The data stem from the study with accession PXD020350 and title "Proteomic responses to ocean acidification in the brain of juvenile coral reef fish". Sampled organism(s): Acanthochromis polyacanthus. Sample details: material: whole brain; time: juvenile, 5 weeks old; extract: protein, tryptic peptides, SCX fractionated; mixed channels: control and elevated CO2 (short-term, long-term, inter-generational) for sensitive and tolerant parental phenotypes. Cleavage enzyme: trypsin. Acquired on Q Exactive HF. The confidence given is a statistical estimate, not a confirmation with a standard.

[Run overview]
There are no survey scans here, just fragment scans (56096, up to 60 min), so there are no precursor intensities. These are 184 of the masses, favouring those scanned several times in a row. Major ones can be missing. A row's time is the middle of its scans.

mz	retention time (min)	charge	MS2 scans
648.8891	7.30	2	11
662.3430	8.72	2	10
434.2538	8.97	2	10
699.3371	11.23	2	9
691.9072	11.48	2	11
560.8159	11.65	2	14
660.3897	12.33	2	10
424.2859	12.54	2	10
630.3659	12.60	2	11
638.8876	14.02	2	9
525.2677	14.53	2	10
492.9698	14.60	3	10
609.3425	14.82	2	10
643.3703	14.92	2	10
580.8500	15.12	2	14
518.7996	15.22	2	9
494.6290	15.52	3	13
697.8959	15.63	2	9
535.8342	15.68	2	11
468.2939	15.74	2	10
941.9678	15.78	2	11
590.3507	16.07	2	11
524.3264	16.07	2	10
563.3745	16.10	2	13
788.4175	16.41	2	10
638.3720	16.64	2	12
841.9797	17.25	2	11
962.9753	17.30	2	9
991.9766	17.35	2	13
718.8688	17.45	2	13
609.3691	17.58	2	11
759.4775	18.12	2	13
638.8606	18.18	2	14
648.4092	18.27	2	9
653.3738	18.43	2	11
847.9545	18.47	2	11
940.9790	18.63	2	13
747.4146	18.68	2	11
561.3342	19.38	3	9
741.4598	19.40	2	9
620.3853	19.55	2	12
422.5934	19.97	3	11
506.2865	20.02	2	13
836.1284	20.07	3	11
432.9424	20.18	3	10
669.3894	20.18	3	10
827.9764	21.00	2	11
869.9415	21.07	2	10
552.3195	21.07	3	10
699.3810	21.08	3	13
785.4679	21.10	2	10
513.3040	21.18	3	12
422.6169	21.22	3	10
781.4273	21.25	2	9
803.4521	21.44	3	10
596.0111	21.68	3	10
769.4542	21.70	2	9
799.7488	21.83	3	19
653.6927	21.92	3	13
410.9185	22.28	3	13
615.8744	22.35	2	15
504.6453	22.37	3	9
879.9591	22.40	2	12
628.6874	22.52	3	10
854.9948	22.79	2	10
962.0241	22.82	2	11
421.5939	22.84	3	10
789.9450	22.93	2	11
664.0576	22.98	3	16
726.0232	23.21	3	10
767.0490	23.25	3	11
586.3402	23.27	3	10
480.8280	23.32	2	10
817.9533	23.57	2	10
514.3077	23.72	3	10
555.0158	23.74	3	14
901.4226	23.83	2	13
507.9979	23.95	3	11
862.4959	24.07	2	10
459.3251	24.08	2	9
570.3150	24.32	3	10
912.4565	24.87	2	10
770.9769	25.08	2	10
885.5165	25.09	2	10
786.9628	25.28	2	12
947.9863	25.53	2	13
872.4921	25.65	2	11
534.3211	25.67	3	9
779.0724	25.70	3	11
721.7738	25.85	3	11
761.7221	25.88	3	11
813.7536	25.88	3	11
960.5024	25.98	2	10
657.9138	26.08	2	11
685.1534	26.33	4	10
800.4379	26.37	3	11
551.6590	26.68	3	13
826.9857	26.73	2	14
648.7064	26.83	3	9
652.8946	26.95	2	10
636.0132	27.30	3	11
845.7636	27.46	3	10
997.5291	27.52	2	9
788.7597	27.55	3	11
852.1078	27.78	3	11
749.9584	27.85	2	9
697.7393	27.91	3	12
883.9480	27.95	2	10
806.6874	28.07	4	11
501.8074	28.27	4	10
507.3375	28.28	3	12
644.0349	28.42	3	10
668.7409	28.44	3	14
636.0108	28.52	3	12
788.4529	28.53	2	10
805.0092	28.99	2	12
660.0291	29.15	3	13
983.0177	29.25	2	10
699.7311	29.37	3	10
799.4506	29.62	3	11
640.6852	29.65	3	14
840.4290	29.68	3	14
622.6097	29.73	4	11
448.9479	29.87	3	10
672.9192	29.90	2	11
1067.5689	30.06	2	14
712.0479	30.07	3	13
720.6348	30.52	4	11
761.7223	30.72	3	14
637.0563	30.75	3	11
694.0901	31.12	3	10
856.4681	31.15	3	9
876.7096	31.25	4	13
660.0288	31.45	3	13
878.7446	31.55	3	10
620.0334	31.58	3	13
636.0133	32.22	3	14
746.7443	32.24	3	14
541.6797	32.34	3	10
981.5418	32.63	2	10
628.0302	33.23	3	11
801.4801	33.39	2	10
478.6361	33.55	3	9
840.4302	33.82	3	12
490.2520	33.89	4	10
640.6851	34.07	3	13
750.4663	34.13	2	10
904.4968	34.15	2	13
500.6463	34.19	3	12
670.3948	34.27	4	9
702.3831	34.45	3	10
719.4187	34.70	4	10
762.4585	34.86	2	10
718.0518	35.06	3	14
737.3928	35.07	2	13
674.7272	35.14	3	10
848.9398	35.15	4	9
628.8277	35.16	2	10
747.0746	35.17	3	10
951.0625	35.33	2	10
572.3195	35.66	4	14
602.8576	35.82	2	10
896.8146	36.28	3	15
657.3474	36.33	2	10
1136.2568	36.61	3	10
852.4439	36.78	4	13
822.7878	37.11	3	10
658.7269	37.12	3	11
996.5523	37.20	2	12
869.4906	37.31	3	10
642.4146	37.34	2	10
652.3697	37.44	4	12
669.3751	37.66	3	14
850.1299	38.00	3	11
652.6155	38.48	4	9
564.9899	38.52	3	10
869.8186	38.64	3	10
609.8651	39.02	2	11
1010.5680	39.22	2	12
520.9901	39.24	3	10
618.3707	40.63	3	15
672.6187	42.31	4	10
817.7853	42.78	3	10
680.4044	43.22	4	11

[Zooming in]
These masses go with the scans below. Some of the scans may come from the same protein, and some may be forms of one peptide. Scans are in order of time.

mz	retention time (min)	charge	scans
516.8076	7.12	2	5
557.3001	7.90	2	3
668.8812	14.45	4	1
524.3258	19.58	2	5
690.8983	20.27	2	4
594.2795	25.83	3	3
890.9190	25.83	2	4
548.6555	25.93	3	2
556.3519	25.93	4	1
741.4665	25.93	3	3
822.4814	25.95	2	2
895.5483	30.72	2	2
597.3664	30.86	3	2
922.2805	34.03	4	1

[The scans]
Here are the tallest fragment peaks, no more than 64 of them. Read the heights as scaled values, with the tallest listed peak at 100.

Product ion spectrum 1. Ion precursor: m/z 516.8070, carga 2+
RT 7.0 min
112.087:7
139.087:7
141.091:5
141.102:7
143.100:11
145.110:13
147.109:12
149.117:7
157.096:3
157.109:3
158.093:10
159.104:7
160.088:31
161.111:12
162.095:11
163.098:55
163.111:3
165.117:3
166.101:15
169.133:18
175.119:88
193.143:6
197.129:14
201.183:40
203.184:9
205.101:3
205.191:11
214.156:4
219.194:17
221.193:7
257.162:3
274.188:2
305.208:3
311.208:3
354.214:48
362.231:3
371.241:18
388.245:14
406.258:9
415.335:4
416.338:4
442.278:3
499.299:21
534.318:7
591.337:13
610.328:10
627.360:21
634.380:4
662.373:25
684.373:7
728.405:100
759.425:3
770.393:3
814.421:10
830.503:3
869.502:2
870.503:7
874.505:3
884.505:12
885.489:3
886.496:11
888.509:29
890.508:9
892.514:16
Ion assignments: [(112.087, "imm. R-NH3"), (157.109, "y1-H2O"), (158.093, "y1-NH3"), (175.119, "y1"), (257.162, "y2-NH3"), (274.188, "y2"), (354.214, "y3-NH3"), (371.241, "y3"), (406.258, "b1"), (442.278, "y4"), (499.299, "y5"), (534.318, "b2"), (591.337, "b3"), (610.328, "y6-NH3"), (627.360, "y6"), (634.380, "a4"), (662.373, "b4"), (759.425, "b5")]
Peptide candidates:
1. [+304.2054]-TQGAPVR | 99%

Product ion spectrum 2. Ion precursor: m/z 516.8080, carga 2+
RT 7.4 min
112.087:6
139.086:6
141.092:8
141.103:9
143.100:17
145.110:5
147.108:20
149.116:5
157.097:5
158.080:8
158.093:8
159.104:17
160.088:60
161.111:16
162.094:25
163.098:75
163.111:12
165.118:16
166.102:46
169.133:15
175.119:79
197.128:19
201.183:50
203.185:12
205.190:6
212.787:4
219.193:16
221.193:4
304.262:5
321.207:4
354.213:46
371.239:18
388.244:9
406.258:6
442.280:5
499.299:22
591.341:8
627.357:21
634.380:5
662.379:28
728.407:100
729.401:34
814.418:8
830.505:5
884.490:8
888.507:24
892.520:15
Same precursor as scan 1 and at about the same time. Shared peaks include that scan's b1, b3, b4, y1, y3, y4, y5 and y6.
Ion assignments: [(112.087, "imm. R-NH3"), (158.093, "y1-NH3"), (175.119, "y1"), (354.213, "y3-NH3"), (371.239, "y3"), (406.258, "b1"), (442.280, "y4"), (499.299, "y5"), (591.341, "b3"), (627.357, "y6"), (634.380, "a4"), (662.379, "b4")]
Peptide candidates:
1. [+304.2054]-TQGAPVR | 99%

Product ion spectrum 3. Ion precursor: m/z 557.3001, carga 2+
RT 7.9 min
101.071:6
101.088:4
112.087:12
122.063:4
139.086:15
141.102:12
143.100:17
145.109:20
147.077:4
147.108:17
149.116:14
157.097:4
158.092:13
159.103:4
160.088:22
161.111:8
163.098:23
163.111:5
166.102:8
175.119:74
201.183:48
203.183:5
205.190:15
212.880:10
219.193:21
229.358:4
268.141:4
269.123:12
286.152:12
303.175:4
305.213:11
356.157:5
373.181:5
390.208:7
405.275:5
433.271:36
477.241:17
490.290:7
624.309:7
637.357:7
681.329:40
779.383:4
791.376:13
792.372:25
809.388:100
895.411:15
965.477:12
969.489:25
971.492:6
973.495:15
Ion assignments: [(101.071, "imm. Q"), (112.087, "imm. R-NH3"), (158.092, "y1-NH3"), (175.119, "y1"), (286.152, "y2-NH3"), (303.175, "y2"), (305.213, "intact tag"), (373.181, "y3-NH3"), (390.208, "y3"), (405.275, "a1"), (433.271, "b1"), (477.241, "y4"), (490.290, "b2"), (624.309, "y5"), (637.357, "b3"), (681.329, "y6")]
Peptide candidates:
1. [+304.2054]-QGFSSQR | 99%

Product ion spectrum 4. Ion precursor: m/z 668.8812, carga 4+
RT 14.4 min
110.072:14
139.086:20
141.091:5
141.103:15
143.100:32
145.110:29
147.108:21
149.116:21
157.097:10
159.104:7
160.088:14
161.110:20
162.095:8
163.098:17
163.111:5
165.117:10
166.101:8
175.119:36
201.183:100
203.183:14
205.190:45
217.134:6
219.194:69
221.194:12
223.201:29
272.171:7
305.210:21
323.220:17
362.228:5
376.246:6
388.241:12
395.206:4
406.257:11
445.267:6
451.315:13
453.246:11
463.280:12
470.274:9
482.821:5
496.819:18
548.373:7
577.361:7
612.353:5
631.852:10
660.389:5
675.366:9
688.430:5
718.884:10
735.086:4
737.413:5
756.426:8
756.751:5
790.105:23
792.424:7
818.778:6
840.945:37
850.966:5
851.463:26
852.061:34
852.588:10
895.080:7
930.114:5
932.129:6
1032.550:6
Ion assignments: [(175.119, "y1"), (305.210, "intact tag"), (406.257, "b1"), (445.267, "b2-H2O"), (453.246, "y4-NH3"), (463.280, "b2"), (470.274, "y4"), (496.819, "b4^2+"), (612.353, "y6"), (631.852, "y13^2+"), (675.366, "y14^2+"), (718.884, "y15^2+"), (735.086, "b17^3+"), (737.413, "y19^3+"), (756.426, "y20^3+"), (792.424, "y16^2+"), (840.945, "y17^2+"), (851.463, "y9")]
Peptide candidates:
1. [+304.2054]-TGPK[+304.2054]PFSSPSARPAAAAPPTR | 99%

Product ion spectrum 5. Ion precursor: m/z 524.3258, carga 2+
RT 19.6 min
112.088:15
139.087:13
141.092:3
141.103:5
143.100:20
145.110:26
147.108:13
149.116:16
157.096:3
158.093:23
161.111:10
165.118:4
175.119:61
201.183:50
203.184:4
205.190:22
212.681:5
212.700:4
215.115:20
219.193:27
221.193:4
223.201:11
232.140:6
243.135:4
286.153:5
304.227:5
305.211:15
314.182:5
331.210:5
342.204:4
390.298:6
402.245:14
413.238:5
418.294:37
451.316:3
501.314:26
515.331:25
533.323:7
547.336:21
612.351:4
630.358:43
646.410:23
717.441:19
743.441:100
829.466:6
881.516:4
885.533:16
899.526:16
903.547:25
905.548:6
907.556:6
Ion assignments: [(112.088, "imm. R-NH3"), (157.096, "internal-VG"), (158.093, "y1-NH3"), (175.119, "y1"), (215.115, "y2-NH3"), (232.140, "y2"), (305.211, "intact tag"), (314.182, "y3-NH3"), (331.210, "y3"), (390.298, "a1"), (402.245, "y4"), (418.294, "b1"), (501.314, "y5"), (515.331, "p-H2O^2+"), (547.336, "b2"), (612.351, "y6-H2O"), (630.358, "y6"), (646.410, "b3"), (717.441, "b4")]
Peptide candidates:
1. [+304.2054]-LEVAVGR | 99%

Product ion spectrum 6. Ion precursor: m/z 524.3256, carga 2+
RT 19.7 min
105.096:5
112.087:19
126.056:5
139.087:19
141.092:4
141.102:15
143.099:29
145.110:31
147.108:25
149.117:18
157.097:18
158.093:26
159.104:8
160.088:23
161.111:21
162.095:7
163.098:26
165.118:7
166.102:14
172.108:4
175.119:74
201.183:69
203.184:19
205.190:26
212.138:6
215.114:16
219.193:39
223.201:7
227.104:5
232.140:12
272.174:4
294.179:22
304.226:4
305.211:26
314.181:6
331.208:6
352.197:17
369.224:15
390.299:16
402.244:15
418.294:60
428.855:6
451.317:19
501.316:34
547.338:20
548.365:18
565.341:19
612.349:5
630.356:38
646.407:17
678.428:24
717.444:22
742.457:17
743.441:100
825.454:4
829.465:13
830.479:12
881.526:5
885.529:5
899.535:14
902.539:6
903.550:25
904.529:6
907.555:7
The same precursor as scan 5 and at about the same time. Shared peaks include that scan's b3, b4, y1, y2, y3, y4, y5 and y6.
Ion assignments: [(112.087, "imm. R-NH3"), (158.093, "y1-NH3"), (175.119, "y1"), (215.114, "y2-NH3"), (232.140, "y2"), (305.211, "intact tag"), (314.181, "y3-NH3"), (331.208, "y3"), (390.299, "a1"), (402.244, "y4"), (418.294, "b1"), (501.316, "y5"), (547.338, "b2"), (612.349, "y6-H2O"), (630.356, "y6"), (646.407, "b3"), (717.444, "b4")]
Peptide candidates:
1. [+304.2054]-LEVAVGR | 99%

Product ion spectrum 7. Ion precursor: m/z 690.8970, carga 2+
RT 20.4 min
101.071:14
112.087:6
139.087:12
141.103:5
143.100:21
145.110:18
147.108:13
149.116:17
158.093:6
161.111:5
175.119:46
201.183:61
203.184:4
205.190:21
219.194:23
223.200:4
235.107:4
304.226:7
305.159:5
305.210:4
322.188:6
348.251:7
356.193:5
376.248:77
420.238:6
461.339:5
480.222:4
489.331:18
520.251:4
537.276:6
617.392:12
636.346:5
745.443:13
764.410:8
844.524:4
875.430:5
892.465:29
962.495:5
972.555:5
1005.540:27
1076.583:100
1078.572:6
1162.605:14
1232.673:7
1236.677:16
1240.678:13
Ion assignments: [(101.071, "imm. Q"), (112.087, "imm. R-NH3"), (158.093, "y1-NH3"), (175.119, "y1"), (235.107, "internal-SF"), (305.159, "y2-NH3"), (305.210, "intact tag"), (322.188, "y2"), (348.251, "a1"), (356.193, "internal-QQV"), (376.248, "b1"), (461.339, "a2"), (489.331, "b2"), (520.251, "y4-NH3"), (537.276, "y4"), (617.392, "b3"), (636.346, "y5"), (745.443, "b4"), (764.410, "y6"), (844.524, "b5"), (875.430, "y7-NH3"), (892.465, "y7"), (1005.540, "y8")]
Peptide candidates:
1. [+304.2054]-AIQQVQSFR | 99%

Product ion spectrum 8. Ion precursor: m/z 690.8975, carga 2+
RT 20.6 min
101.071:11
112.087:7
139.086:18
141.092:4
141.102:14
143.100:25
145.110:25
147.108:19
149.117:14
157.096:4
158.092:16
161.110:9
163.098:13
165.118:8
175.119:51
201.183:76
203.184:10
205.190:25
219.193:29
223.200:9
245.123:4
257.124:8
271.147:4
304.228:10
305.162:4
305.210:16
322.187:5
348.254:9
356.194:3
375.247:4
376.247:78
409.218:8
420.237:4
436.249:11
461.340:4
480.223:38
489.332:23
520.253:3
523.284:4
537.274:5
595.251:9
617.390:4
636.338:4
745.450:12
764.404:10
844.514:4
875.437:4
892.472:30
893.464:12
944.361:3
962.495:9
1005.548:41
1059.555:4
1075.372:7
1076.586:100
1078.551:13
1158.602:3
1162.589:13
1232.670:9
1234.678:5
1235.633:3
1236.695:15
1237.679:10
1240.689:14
The same precursor as scan 7 and at about the same time. Shared peaks include scan 7's b5, y1, y2, y4, y5, y6, y7 and y8.
Ion assignments: [(101.071, "imm. Q"), (112.087, "imm. R-NH3"), (158.092, "y1-NH3"), (175.119, "y1"), (305.162, "y2-NH3"), (305.210, "intact tag"), (322.187, "y2"), (348.254, "a1"), (356.194, "internal-QQV"), (376.247, "b1"), (409.218, "y3"), (461.340, "a2"), (489.332, "b2"), (520.253, "y4-NH3"), (537.274, "y4"), (617.390, "b3"), (636.338, "y5"), (745.450, "b4"), (764.404, "y6"), (844.514, "b5"), (875.437, "y7-NH3"), (892.472, "y7"), (1005.548, "y8")]
Peptide candidates:
1. [+304.2054]-AIQQVQSFR | 99%

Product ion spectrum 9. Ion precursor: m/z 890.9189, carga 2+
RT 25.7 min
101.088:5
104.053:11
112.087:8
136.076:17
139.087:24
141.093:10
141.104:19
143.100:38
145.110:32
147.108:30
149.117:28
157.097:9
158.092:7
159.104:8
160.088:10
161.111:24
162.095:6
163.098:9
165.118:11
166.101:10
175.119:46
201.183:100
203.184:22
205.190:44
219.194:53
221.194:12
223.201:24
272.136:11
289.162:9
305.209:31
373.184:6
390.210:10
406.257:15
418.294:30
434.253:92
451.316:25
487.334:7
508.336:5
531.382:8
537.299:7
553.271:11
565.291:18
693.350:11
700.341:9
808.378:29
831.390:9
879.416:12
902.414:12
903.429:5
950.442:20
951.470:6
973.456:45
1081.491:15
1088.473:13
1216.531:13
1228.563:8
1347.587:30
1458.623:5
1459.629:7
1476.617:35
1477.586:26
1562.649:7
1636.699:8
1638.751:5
Ion assignments: [(104.053, "imm. M"), (112.087, "imm. R-NH3"), (136.076, "imm. Y"), (158.092, "y1-NH3"), (175.119, "y1"), (272.136, "y2-NH3"), (289.162, "y2"), (305.209, "intact tag"), (373.184, "y3-NH3"), (390.210, "y3"), (406.257, "a1"), (434.253, "b1"), (537.299, "a2"), (553.271, "y4"), (565.291, "b2"), (693.350, "b3"), (700.341, "y5"), (808.378, "b4"), (831.390, "y6"), (879.416, "b5"), (902.414, "y7"), (950.442, "b6"), (973.456, "y8"), (1081.491, "b7"), (1088.473, "y9"), (1216.531, "y10"), (1228.563, "b8"), (1347.587, "y11")]
Peptide candidates:
1. [+304.2054]-EMQDAAMFYTNR | 99%

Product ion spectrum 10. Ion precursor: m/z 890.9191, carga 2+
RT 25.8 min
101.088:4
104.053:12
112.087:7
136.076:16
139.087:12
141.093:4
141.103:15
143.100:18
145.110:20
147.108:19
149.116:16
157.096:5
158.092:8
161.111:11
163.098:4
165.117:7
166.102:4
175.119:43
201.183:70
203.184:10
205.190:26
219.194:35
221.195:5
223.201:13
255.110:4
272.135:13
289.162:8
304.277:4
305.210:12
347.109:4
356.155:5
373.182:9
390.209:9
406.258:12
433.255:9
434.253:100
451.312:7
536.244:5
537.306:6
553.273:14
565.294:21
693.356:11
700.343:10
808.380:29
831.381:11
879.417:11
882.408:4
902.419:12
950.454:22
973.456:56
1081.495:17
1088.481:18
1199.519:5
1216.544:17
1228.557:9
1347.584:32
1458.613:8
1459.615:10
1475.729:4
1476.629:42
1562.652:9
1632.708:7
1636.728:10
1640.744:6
The same precursor as scan 9 and at about the same time. Recurring here: scan 9's y4, y5, y6, y7, y8, y9, y10 and y11.
Ion assignments: [(104.053, "imm. M"), (112.087, "imm. R-NH3"), (136.076, "imm. Y"), (158.092, "y1-NH3"), (175.119, "y1"), (272.135, "y2-NH3"), (289.162, "y2"), (305.210, "intact tag"), (373.182, "y3-NH3"), (390.209, "y3"), (406.258, "a1"), (434.253, "b1"), (536.244, "y4-NH3"), (553.273, "y4"), (565.294, "b2"), (693.356, "b3"), (700.343, "y5"), (808.380, "b4"), (831.381, "y6"), (879.417, "b5"), (882.408, "p-NH3^2+"), (902.419, "y7"), (950.454, "b6"), (973.456, "y8"), (1081.495, "b7"), (1088.481, "y9"), (1199.519, "y10-NH3"), (1216.544, "y10"), (1228.557, "b8"), (1347.584, "y11")]
Peptide candidates:
1. [+304.2054]-EMQDAAMFYTNR | 99%

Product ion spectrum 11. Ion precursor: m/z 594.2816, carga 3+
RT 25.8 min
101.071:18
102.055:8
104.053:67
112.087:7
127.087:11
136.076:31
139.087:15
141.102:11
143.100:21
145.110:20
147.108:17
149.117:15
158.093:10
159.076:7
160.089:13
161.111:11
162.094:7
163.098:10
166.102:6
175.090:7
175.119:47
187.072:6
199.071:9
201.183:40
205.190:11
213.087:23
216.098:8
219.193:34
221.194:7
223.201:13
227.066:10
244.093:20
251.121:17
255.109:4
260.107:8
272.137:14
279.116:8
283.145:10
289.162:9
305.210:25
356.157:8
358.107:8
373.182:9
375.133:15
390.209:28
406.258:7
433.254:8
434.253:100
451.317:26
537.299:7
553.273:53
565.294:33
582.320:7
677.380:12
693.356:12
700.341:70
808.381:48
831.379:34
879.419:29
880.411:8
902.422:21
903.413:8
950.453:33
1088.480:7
Same neutral mass as scan 9, at another charge and at about the same time. Shared peaks include scan 9's y1, y2, y3, y4, y5, y6, y7 and y9.
Ion assignments: [(101.071, "imm. Q"), (102.055, "imm. E"), (104.053, "imm. M"), (112.087, "imm. R-NH3"), (136.076, "imm. Y"), (158.093, "y1-NH3"), (159.076, "internal-DA-CO"), (175.119, "y1"), (187.072, "internal-DA"), (216.098, "internal-TN"), (244.093, "internal-QD"), (251.121, "internal-MF-CO"), (260.107, "internal-MQ"), (272.137, "y2-NH3"), (279.116, "internal-MF"), (289.162, "y2"), (305.210, "intact tag"), (373.182, "y3-NH3"), (375.133, "internal-MQD"), (390.209, "y3"), (406.258, "a1"), (434.253, "b1"), (537.299, "a2"), (553.273, "y4"), (565.294, "b2"), (693.356, "b3"), (700.341, "y5"), (808.381, "b4"), (831.379, "y6"), (879.419, "b5"), (902.422, "y7"), (950.453, "b6"), (1088.480, "y9")]
Peptide candidates:
1. [+304.2054]-EMQDAAMFYTNR | 99%

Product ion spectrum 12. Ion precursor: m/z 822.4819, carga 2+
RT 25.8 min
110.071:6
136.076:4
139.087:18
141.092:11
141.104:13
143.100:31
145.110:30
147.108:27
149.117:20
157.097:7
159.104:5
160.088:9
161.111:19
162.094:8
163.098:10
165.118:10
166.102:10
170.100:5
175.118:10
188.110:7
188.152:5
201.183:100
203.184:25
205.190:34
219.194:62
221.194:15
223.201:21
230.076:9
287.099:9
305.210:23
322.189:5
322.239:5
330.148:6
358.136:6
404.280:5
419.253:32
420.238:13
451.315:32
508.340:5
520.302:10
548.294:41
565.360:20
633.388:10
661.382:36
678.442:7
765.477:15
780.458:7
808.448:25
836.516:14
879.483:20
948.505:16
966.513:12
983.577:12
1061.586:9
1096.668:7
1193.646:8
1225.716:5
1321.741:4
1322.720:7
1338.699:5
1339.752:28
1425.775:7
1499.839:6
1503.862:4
Ion assignments: [(305.210, "intact tag"), (419.253, "b1"), (451.315, "y1"), (520.302, "a2"), (548.294, "b2"), (565.360, "y2"), (633.388, "a3"), (661.382, "b3"), (678.442, "y3"), (765.477, "y4"), (780.458, "a4"), (808.448, "b4"), (836.516, "y5"), (879.483, "b5"), (948.505, "b6-H2O"), (966.513, "b6"), (983.577, "y6"), (1061.586, "b7-H2O"), (1096.668, "y7"), (1193.646, "b8"), (1225.716, "y8")]
Peptide candidates:
1. [+304.2054]-NELFASINK[+304.2054] | 99%

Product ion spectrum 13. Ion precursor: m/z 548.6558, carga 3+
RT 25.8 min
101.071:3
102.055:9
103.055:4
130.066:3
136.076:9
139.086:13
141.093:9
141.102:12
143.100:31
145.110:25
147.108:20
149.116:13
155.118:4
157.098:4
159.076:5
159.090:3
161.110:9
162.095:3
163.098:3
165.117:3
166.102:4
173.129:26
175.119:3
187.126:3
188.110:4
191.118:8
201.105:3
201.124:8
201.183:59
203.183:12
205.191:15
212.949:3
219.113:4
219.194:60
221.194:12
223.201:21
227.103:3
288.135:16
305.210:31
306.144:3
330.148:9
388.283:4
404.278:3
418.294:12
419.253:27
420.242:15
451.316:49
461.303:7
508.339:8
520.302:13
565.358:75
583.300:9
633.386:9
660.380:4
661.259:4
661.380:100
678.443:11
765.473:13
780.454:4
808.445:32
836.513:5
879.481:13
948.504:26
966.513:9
Same neutral mass as scan 12, at another charge and at about the same time. Shared peaks include scan 12's b4, b5, b6, y1, y2, y3, y4 and y5.
Ion assignments: [(102.055, "imm. E"), (159.076, "internal-AS"), (173.129, "internal-SI-CO"), (191.118, "internal-FA-CO"), (201.124, "internal-SI"), (219.113, "internal-FA"), (288.135, "internal-FAS-H2O"), (305.210, "intact tag"), (306.144, "internal-FAS"), (419.253, "b1"), (451.316, "y1"), (520.302, "a2"), (565.358, "y2"), (633.386, "a3"), (661.380, "b3"), (678.443, "y3"), (765.473, "y4"), (780.454, "a4"), (808.445, "b4"), (836.513, "y5"), (879.481, "b5"), (948.504, "b6-H2O"), (966.513, "b6")]
Peptide candidates:
1. [+304.2054]-NELFASINK[+304.2054] | 99%

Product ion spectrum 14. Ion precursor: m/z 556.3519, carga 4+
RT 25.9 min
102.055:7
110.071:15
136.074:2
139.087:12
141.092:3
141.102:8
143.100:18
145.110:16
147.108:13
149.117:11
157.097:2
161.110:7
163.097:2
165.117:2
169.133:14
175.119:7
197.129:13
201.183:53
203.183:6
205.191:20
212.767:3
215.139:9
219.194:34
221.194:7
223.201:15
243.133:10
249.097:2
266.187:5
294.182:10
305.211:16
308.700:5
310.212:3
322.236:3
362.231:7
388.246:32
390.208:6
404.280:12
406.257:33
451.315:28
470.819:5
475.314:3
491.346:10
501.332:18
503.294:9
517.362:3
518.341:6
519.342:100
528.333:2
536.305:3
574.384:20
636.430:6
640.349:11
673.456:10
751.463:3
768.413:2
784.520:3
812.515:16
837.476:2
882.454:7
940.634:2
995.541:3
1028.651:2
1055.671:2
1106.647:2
Ion assignments: [(102.055, "imm. E"), (294.182, "internal-PPV"), (305.211, "intact tag"), (310.212, "internal-PVL"), (406.257, "b1"), (451.315, "y1"), (470.819, "y3^2+"), (491.346, "a2"), (501.332, "b2-H2O"), (519.342, "b2"), (528.333, "y4^2+"), (536.305, "internal-PPVLE"), (784.520, "a5"), (812.515, "b5"), (940.634, "y3")]
Peptide candidates:
1. [+304.2054]-TLPPVLELDGK[+304.2054]K[+304.2054] | 99%
Further peaks fit a co-eluting peptide: [+304.2054]-VLGVLNQHLNTR [z=3] - y1 175.119, y3 390.208, y4 503.294, b2 517.362, b3 574.384, y5 640.349, y7 882.454

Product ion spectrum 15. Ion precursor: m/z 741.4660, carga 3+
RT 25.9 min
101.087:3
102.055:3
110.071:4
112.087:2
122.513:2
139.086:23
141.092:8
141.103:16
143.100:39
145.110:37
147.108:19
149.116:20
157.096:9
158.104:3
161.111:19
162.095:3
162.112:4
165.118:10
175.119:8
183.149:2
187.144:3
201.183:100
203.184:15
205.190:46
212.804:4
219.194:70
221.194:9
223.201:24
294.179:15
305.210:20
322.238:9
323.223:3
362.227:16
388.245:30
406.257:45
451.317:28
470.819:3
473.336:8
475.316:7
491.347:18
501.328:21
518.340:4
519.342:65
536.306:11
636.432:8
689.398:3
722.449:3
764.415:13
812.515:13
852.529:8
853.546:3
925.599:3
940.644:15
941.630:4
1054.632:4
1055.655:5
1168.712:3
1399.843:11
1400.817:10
The same neutral mass as scan 14, at another charge and at about the same time. The peaks in common include scan 14's b1, b2, b5, y1, y3 and y3^2+.
Ion assignments: [(102.055, "imm. E"), (294.179, "internal-PPV"), (305.210, "intact tag"), (406.257, "b1"), (451.317, "y1"), (470.819, "y3^2+"), (491.347, "a2"), (501.328, "b2-H2O"), (519.342, "b2"), (536.306, "internal-PPVLE"), (812.515, "b5"), (852.529, "y10^2+"), (925.599, "b6"), (940.644, "y3"), (1054.632, "b7"), (1055.655, "y4")]
Peptide candidates:
1. [+304.2054]-TLPPVLELDGK[+304.2054]K[+304.2054] | 99%

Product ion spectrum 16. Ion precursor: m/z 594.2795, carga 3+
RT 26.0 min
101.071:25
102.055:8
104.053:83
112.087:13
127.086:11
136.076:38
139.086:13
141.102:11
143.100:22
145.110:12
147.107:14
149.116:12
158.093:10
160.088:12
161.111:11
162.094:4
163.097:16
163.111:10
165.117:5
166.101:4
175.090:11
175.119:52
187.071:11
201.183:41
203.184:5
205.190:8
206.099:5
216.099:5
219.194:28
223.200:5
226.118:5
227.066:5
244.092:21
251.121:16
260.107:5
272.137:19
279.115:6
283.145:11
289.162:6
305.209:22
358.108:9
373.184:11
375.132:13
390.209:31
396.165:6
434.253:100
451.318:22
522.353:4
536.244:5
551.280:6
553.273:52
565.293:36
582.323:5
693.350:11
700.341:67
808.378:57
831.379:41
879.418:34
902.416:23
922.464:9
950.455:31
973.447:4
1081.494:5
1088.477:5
The same precursor as scan 11 and at about the same time. Shared peaks include scan 11's y1, y2, y3, y4, y5, y6, y7 and y9.
Ion assignments: [(101.071, "imm. Q"), (102.055, "imm. E"), (104.053, "imm. M"), (112.087, "imm. R-NH3"), (136.076, "imm. Y"), (158.093, "y1-NH3"), (175.119, "y1"), (187.071, "internal-DA"), (216.099, "internal-TN"), (244.092, "internal-QD"), (251.121, "internal-MF-CO"), (260.107, "internal-MQ"), (272.137, "y2-NH3"), (279.115, "internal-MF"), (289.162, "y2"), (305.209, "intact tag"), (373.184, "y3-NH3"), (375.132, "internal-MQD"), (390.209, "y3"), (434.253, "b1"), (536.244, "y4-NH3"), (553.273, "y4"), (565.293, "b2"), (693.350, "b3"), (700.341, "y5"), (808.378, "b4"), (831.379, "y6"), (879.418, "b5"), (902.416, "y7"), (922.464, "a6"), (950.455, "b6"), (973.447, "y8"), (1081.494, "b7"), (1088.477, "y9")]
Peptide candidates:
1. [+304.2054]-EMQDAAMFYTNR | 99%

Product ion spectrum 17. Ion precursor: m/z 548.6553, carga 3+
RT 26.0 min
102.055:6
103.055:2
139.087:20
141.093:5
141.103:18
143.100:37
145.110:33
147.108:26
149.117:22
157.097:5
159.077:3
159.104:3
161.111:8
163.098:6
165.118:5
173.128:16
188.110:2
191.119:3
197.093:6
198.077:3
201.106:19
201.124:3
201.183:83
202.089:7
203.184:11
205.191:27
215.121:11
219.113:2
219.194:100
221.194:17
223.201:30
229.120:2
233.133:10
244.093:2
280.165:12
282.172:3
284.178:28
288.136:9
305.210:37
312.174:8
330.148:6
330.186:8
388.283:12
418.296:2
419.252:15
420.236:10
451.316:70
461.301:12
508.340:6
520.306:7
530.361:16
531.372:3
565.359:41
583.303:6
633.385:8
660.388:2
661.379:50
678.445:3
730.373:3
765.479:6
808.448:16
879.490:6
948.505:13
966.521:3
The same precursor as scan 13 and at about the same time. Shared peaks include that scan's b3, b4, b5, b6, y1, y2, y3 and y4.
Ion assignments: [(102.055, "imm. E"), (305.210, "intact tag"), (419.252, "b1"), (451.316, "y1"), (520.306, "a2"), (565.359, "y2"), (633.385, "a3"), (661.379, "b3"), (678.445, "y3"), (765.479, "y4"), (808.448, "b4"), (879.490, "b5"), (948.505, "b6-H2O"), (966.521, "b6")]
Peptide candidates:
1. [+304.2054]-NELFASINK[+304.2054] | 99%

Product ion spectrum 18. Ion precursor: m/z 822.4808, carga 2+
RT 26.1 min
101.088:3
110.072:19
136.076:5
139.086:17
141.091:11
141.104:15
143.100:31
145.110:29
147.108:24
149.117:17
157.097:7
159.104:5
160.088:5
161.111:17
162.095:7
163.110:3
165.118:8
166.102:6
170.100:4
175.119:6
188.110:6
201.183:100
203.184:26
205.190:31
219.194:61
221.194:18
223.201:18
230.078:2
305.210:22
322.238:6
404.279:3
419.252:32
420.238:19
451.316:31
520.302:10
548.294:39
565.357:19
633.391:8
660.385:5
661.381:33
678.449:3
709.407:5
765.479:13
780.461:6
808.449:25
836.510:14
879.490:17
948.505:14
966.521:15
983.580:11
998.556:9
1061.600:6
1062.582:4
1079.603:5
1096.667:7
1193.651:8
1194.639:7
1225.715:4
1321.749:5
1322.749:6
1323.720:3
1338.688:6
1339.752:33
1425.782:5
Same neutral mass as scan 13, at another charge and at about the same time. Shared peaks include scan 13's b4, b5, b6, y1, y2, y3, y4 and y5.
Ion assignments: [(305.210, "intact tag"), (419.252, "b1"), (451.316, "y1"), (520.302, "a2"), (548.294, "b2"), (565.357, "y2"), (633.391, "a3"), (661.381, "b3"), (678.449, "y3"), (765.479, "y4"), (808.449, "b4"), (836.510, "y5"), (879.490, "b5"), (948.505, "b6-H2O"), (966.521, "b6"), (983.580, "y6"), (1061.600, "b7-H2O"), (1062.582, "b7-NH3"), (1079.603, "b7"), (1096.667, "y7"), (1193.651, "b8"), (1225.715, "y8")]
Peptide candidates:
1. [+304.2054]-NELFASINK[+304.2054] | 99%

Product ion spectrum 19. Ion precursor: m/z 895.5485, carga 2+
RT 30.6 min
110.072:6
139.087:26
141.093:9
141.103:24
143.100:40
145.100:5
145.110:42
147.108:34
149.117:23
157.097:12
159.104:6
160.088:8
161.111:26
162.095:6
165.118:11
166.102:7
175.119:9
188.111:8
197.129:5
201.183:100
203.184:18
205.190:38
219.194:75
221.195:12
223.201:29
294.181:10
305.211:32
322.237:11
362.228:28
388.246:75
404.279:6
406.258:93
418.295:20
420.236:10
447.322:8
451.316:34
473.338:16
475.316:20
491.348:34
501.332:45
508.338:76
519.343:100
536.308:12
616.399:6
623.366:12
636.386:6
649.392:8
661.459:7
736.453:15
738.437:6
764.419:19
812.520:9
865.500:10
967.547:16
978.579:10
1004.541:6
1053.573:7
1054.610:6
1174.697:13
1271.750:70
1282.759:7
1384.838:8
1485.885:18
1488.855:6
Compared with scan 15, the neutral mass is about 432.29 Da lighter. The peaks in common include that scan's b1, b2, b5 and y1. Moved by the same mass, divided by the ion's charge: scan 15's y3 to 508.338 (y2 here), y4 to 623.366 (y3 here), y10^2+ to 636.386 (y9^2+ here).
Ion assignments: [(294.181, "internal-PPV"), (305.211, "intact tag"), (406.258, "b1"), (451.316, "y1"), (491.348, "a2"), (501.332, "b2-H2O"), (508.338, "y2"), (519.343, "b2"), (536.308, "internal-PPVLE"), (616.399, "b3"), (623.366, "y3"), (636.386, "y9^2+"), (649.392, "internal-PPVLEL"), (736.453, "y4"), (812.520, "b5"), (865.500, "y5"), (978.579, "y6"), (1174.697, "y8"), (1271.750, "y9"), (1282.759, "b9"), (1384.838, "y10")]
Peptide candidates:
1. [+304.2054]-TLPPVLELDGK[+304.2054] | 99%

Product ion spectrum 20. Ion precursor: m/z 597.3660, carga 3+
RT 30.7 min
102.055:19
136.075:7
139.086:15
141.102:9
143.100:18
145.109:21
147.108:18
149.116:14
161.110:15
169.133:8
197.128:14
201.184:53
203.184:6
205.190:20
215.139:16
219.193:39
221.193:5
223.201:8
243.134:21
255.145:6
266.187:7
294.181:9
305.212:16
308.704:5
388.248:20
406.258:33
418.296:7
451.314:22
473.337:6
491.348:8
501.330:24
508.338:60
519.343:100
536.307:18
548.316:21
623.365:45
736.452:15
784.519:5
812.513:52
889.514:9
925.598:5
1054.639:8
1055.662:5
The same neutral mass as scan 19, in a different charge state and at about the same time. The peaks in common include scan 19's b1, b2, b5, y1, y2, y3 and y4.
Ion assignments: [(102.055, "imm. E"), (169.133, "internal-PV-CO"), (197.128, "internal-PV"), (215.139, "internal-LE-CO"), (243.134, "internal-LE"), (294.181, "internal-PPV"), (305.212, "intact tag"), (406.258, "b1"), (451.314, "y1"), (491.348, "a2"), (501.330, "b2-H2O"), (508.338, "y2"), (519.343, "b2"), (536.307, "internal-PPVLE"), (623.365, "y3"), (736.452, "y4"), (784.519, "a5"), (812.513, "b5"), (925.598, "b6"), (1054.639, "b7")]
Peptide candidates:
1. [+304.2054]-TLPPVLELDGK[+304.2054] | 99%

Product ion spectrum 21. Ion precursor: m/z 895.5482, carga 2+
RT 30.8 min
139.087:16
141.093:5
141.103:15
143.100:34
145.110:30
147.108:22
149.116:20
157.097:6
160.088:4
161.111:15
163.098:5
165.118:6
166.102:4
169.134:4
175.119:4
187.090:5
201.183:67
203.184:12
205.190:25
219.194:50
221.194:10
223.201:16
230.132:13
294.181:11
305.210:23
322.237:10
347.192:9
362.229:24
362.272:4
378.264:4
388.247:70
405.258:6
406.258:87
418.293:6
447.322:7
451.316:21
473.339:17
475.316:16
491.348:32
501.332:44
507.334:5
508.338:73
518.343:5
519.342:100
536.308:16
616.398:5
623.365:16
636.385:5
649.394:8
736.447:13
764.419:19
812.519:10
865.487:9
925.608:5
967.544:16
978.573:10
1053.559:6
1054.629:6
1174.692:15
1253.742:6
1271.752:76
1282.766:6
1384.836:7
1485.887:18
Same precursor as scan 19 and at about the same time. The peaks in common include scan 19's y3, y4, y5, y6, y8, y9, y9^2+ and y10.
Ion assignments: [(294.181, "internal-PPV"), (305.210, "intact tag"), (378.264, "a1"), (406.258, "b1"), (451.316, "y1"), (491.348, "a2"), (501.332, "b2-H2O"), (508.338, "y2"), (519.342, "b2"), (536.308, "internal-PPVLE"), (616.398, "b3"), (623.365, "y3"), (636.385, "y9^2+"), (649.394, "internal-PPVLEL"), (736.447, "y4"), (812.519, "b5"), (865.487, "y5"), (925.608, "b6"), (978.573, "y6"), (1054.629, "b7"), (1174.692, "y8"), (1253.742, "y9-H2O"), (1271.752, "y9"), (1282.766, "b9"), (1384.836, "y10")]
Peptide candidates:
1. [+304.2054]-TLPPVLELDGK[+304.2054] | 99%

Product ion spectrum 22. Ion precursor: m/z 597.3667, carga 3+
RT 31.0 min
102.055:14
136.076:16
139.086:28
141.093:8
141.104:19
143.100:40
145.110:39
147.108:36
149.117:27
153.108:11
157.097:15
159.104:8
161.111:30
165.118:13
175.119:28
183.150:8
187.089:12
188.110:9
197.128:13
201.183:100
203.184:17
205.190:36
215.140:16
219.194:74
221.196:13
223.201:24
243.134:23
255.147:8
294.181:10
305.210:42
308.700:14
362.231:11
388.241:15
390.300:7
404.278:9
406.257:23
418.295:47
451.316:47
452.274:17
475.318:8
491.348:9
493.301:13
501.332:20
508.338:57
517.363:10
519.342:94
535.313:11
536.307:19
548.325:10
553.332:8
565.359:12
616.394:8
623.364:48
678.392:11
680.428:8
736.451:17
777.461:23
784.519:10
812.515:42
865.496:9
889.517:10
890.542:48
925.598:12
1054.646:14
The same precursor as scan 20 and at about the same time. Recurring here: scan 20's b2, b5, b6, b7, y1, y2, y3 and y4.
Ion assignments: [(102.055, "imm. E"), (294.181, "internal-PPV"), (305.210, "intact tag"), (406.257, "b1"), (451.316, "y1"), (491.348, "a2"), (501.332, "b2-H2O"), (508.338, "y2"), (519.342, "b2"), (536.307, "internal-PPVLE"), (616.394, "b3"), (623.364, "y3"), (736.451, "y4"), (784.519, "a5"), (812.515, "b5"), (865.496, "y5"), (925.598, "b6"), (1054.646, "b7")]
Peptide candidates:
1. [+304.2054]-TLPPVLELDGK[+304.2054] | 99%

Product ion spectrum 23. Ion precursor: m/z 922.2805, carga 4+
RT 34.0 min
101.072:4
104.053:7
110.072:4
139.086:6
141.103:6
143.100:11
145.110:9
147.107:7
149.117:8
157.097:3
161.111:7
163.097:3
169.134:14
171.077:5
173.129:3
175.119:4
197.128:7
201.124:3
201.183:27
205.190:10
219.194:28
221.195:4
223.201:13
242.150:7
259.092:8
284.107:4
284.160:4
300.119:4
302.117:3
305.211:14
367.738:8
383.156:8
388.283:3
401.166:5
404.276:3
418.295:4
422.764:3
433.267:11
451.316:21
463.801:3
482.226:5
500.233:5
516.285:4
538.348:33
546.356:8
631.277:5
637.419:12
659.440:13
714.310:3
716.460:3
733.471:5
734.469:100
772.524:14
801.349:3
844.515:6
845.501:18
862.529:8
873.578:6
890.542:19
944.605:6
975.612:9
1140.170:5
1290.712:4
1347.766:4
Ion assignments: [(101.072, "imm. Q"), (104.053, "imm. M"), (169.134, "internal-PV-CO"), (173.129, "internal-TV-CO"), (197.128, "internal-PV"), (201.124, "internal-TV"), (242.150, "internal-LQ"), (284.160, "internal-PVS"), (300.119, "internal-PSD"), (305.211, "intact tag"), (367.738, "y4^2+"), (401.166, "internal-PSDT"), (422.764, "y5-H2O^2+"), (433.267, "b1"), (451.316, "y1"), (500.233, "internal-PSDTV"), (538.348, "y2"), (546.356, "b2"), (631.277, "internal-PSDTVM"), (637.419, "y3"), (659.440, "b3"), (716.460, "y4-H2O"), (734.469, "y4"), (772.524, "b4"), (844.515, "y5-H2O"), (845.501, "y5-NH3"), (862.529, "y5"), (873.578, "b5"), (890.542, "b11^2+"), (944.605, "b6"), (975.612, "y6"), (1140.170, "b16^2+"), (1290.712, "b19-H2O^2+"), (1347.766, "b10")]
Peptide candidates:
1. [+304.2054]-QLLITASTSQK[+304.2054]PSDTVMTSLLQPVSK[+304.2054] | 99%

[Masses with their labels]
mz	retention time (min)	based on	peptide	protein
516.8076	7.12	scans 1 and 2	[+304.2054]-TQGAPVR	Adenylyl cyclase-associated protein (A0A3Q1GGP0)
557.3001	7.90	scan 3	[+304.2054]-QGFSSQR	Adenylyl cyclase-associated protein (A0A3Q1GGP0)
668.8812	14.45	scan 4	[+304.2054]-TGPK[+304.2054]PFSSPSARPAAAAPPTR	Adenylyl cyclase-associated protein (A0A3Q1GGP0)
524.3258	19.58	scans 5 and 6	[+304.2054]-LEVAVGR	Adenylyl cyclase-associated protein (A0A3Q1GGP0)
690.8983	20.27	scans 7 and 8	[+304.2054]-AIQQVQSFR	Adenylyl cyclase-associated protein (A0A3Q1GGP0)
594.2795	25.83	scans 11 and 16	[+304.2054]-EMQDAAMFYTNR	Adenylyl cyclase-associated protein (A0A3Q1GGP0)
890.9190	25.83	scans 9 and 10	[+304.2054]-EMQDAAMFYTNR	Adenylyl cyclase-associated protein (A0A3Q1GGP0)
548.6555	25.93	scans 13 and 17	[+304.2054]-NELFASINK[+304.2054]	Adenylyl cyclase-associated protein (A0A3Q1GGP0)
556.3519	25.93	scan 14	[+304.2054]-TLPPVLELDGK[+304.2054]K[+304.2054]	Adenylyl cyclase-associated protein (A0A3Q1GGP0)
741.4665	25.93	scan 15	[+304.2054]-TLPPVLELDGK[+304.2054]K[+304.2054]	Adenylyl cyclase-associated protein (A0A3Q1GGP0)
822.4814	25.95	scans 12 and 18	[+304.2054]-NELFASINK[+304.2054]	Adenylyl cyclase-associated protein (A0A3Q1GGP0)
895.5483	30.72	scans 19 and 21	[+304.2054]-TLPPVLELDGK[+304.2054]	Adenylyl cyclase-associated protein (A0A3Q1GGP0)
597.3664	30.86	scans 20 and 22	[+304.2054]-TLPPVLELDGK[+304.2054]	Adenylyl cyclase-associated protein (A0A3Q1GGP0)
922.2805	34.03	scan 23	[+304.2054]-QLLITASTSQK[+304.2054]PSDTVMTSLLQPVSK[+304.2054]	Adenylyl cyclase-associated protein (A0A3Q1GGP0)

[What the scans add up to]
- Scans 1, 2, 3, 4, 5, 6, 7, 8, 9, 10, 11, 12, 13, 14, 15, 16, 17, 18, 19, 20, 21, 22 and 23: 10 peptides of Adenylyl cyclase-associated protein (A0A3Q1GGP0). These scans cover residues 11-17, 74-115, 152-163, 254-262 and 287-326 of its 473 residues.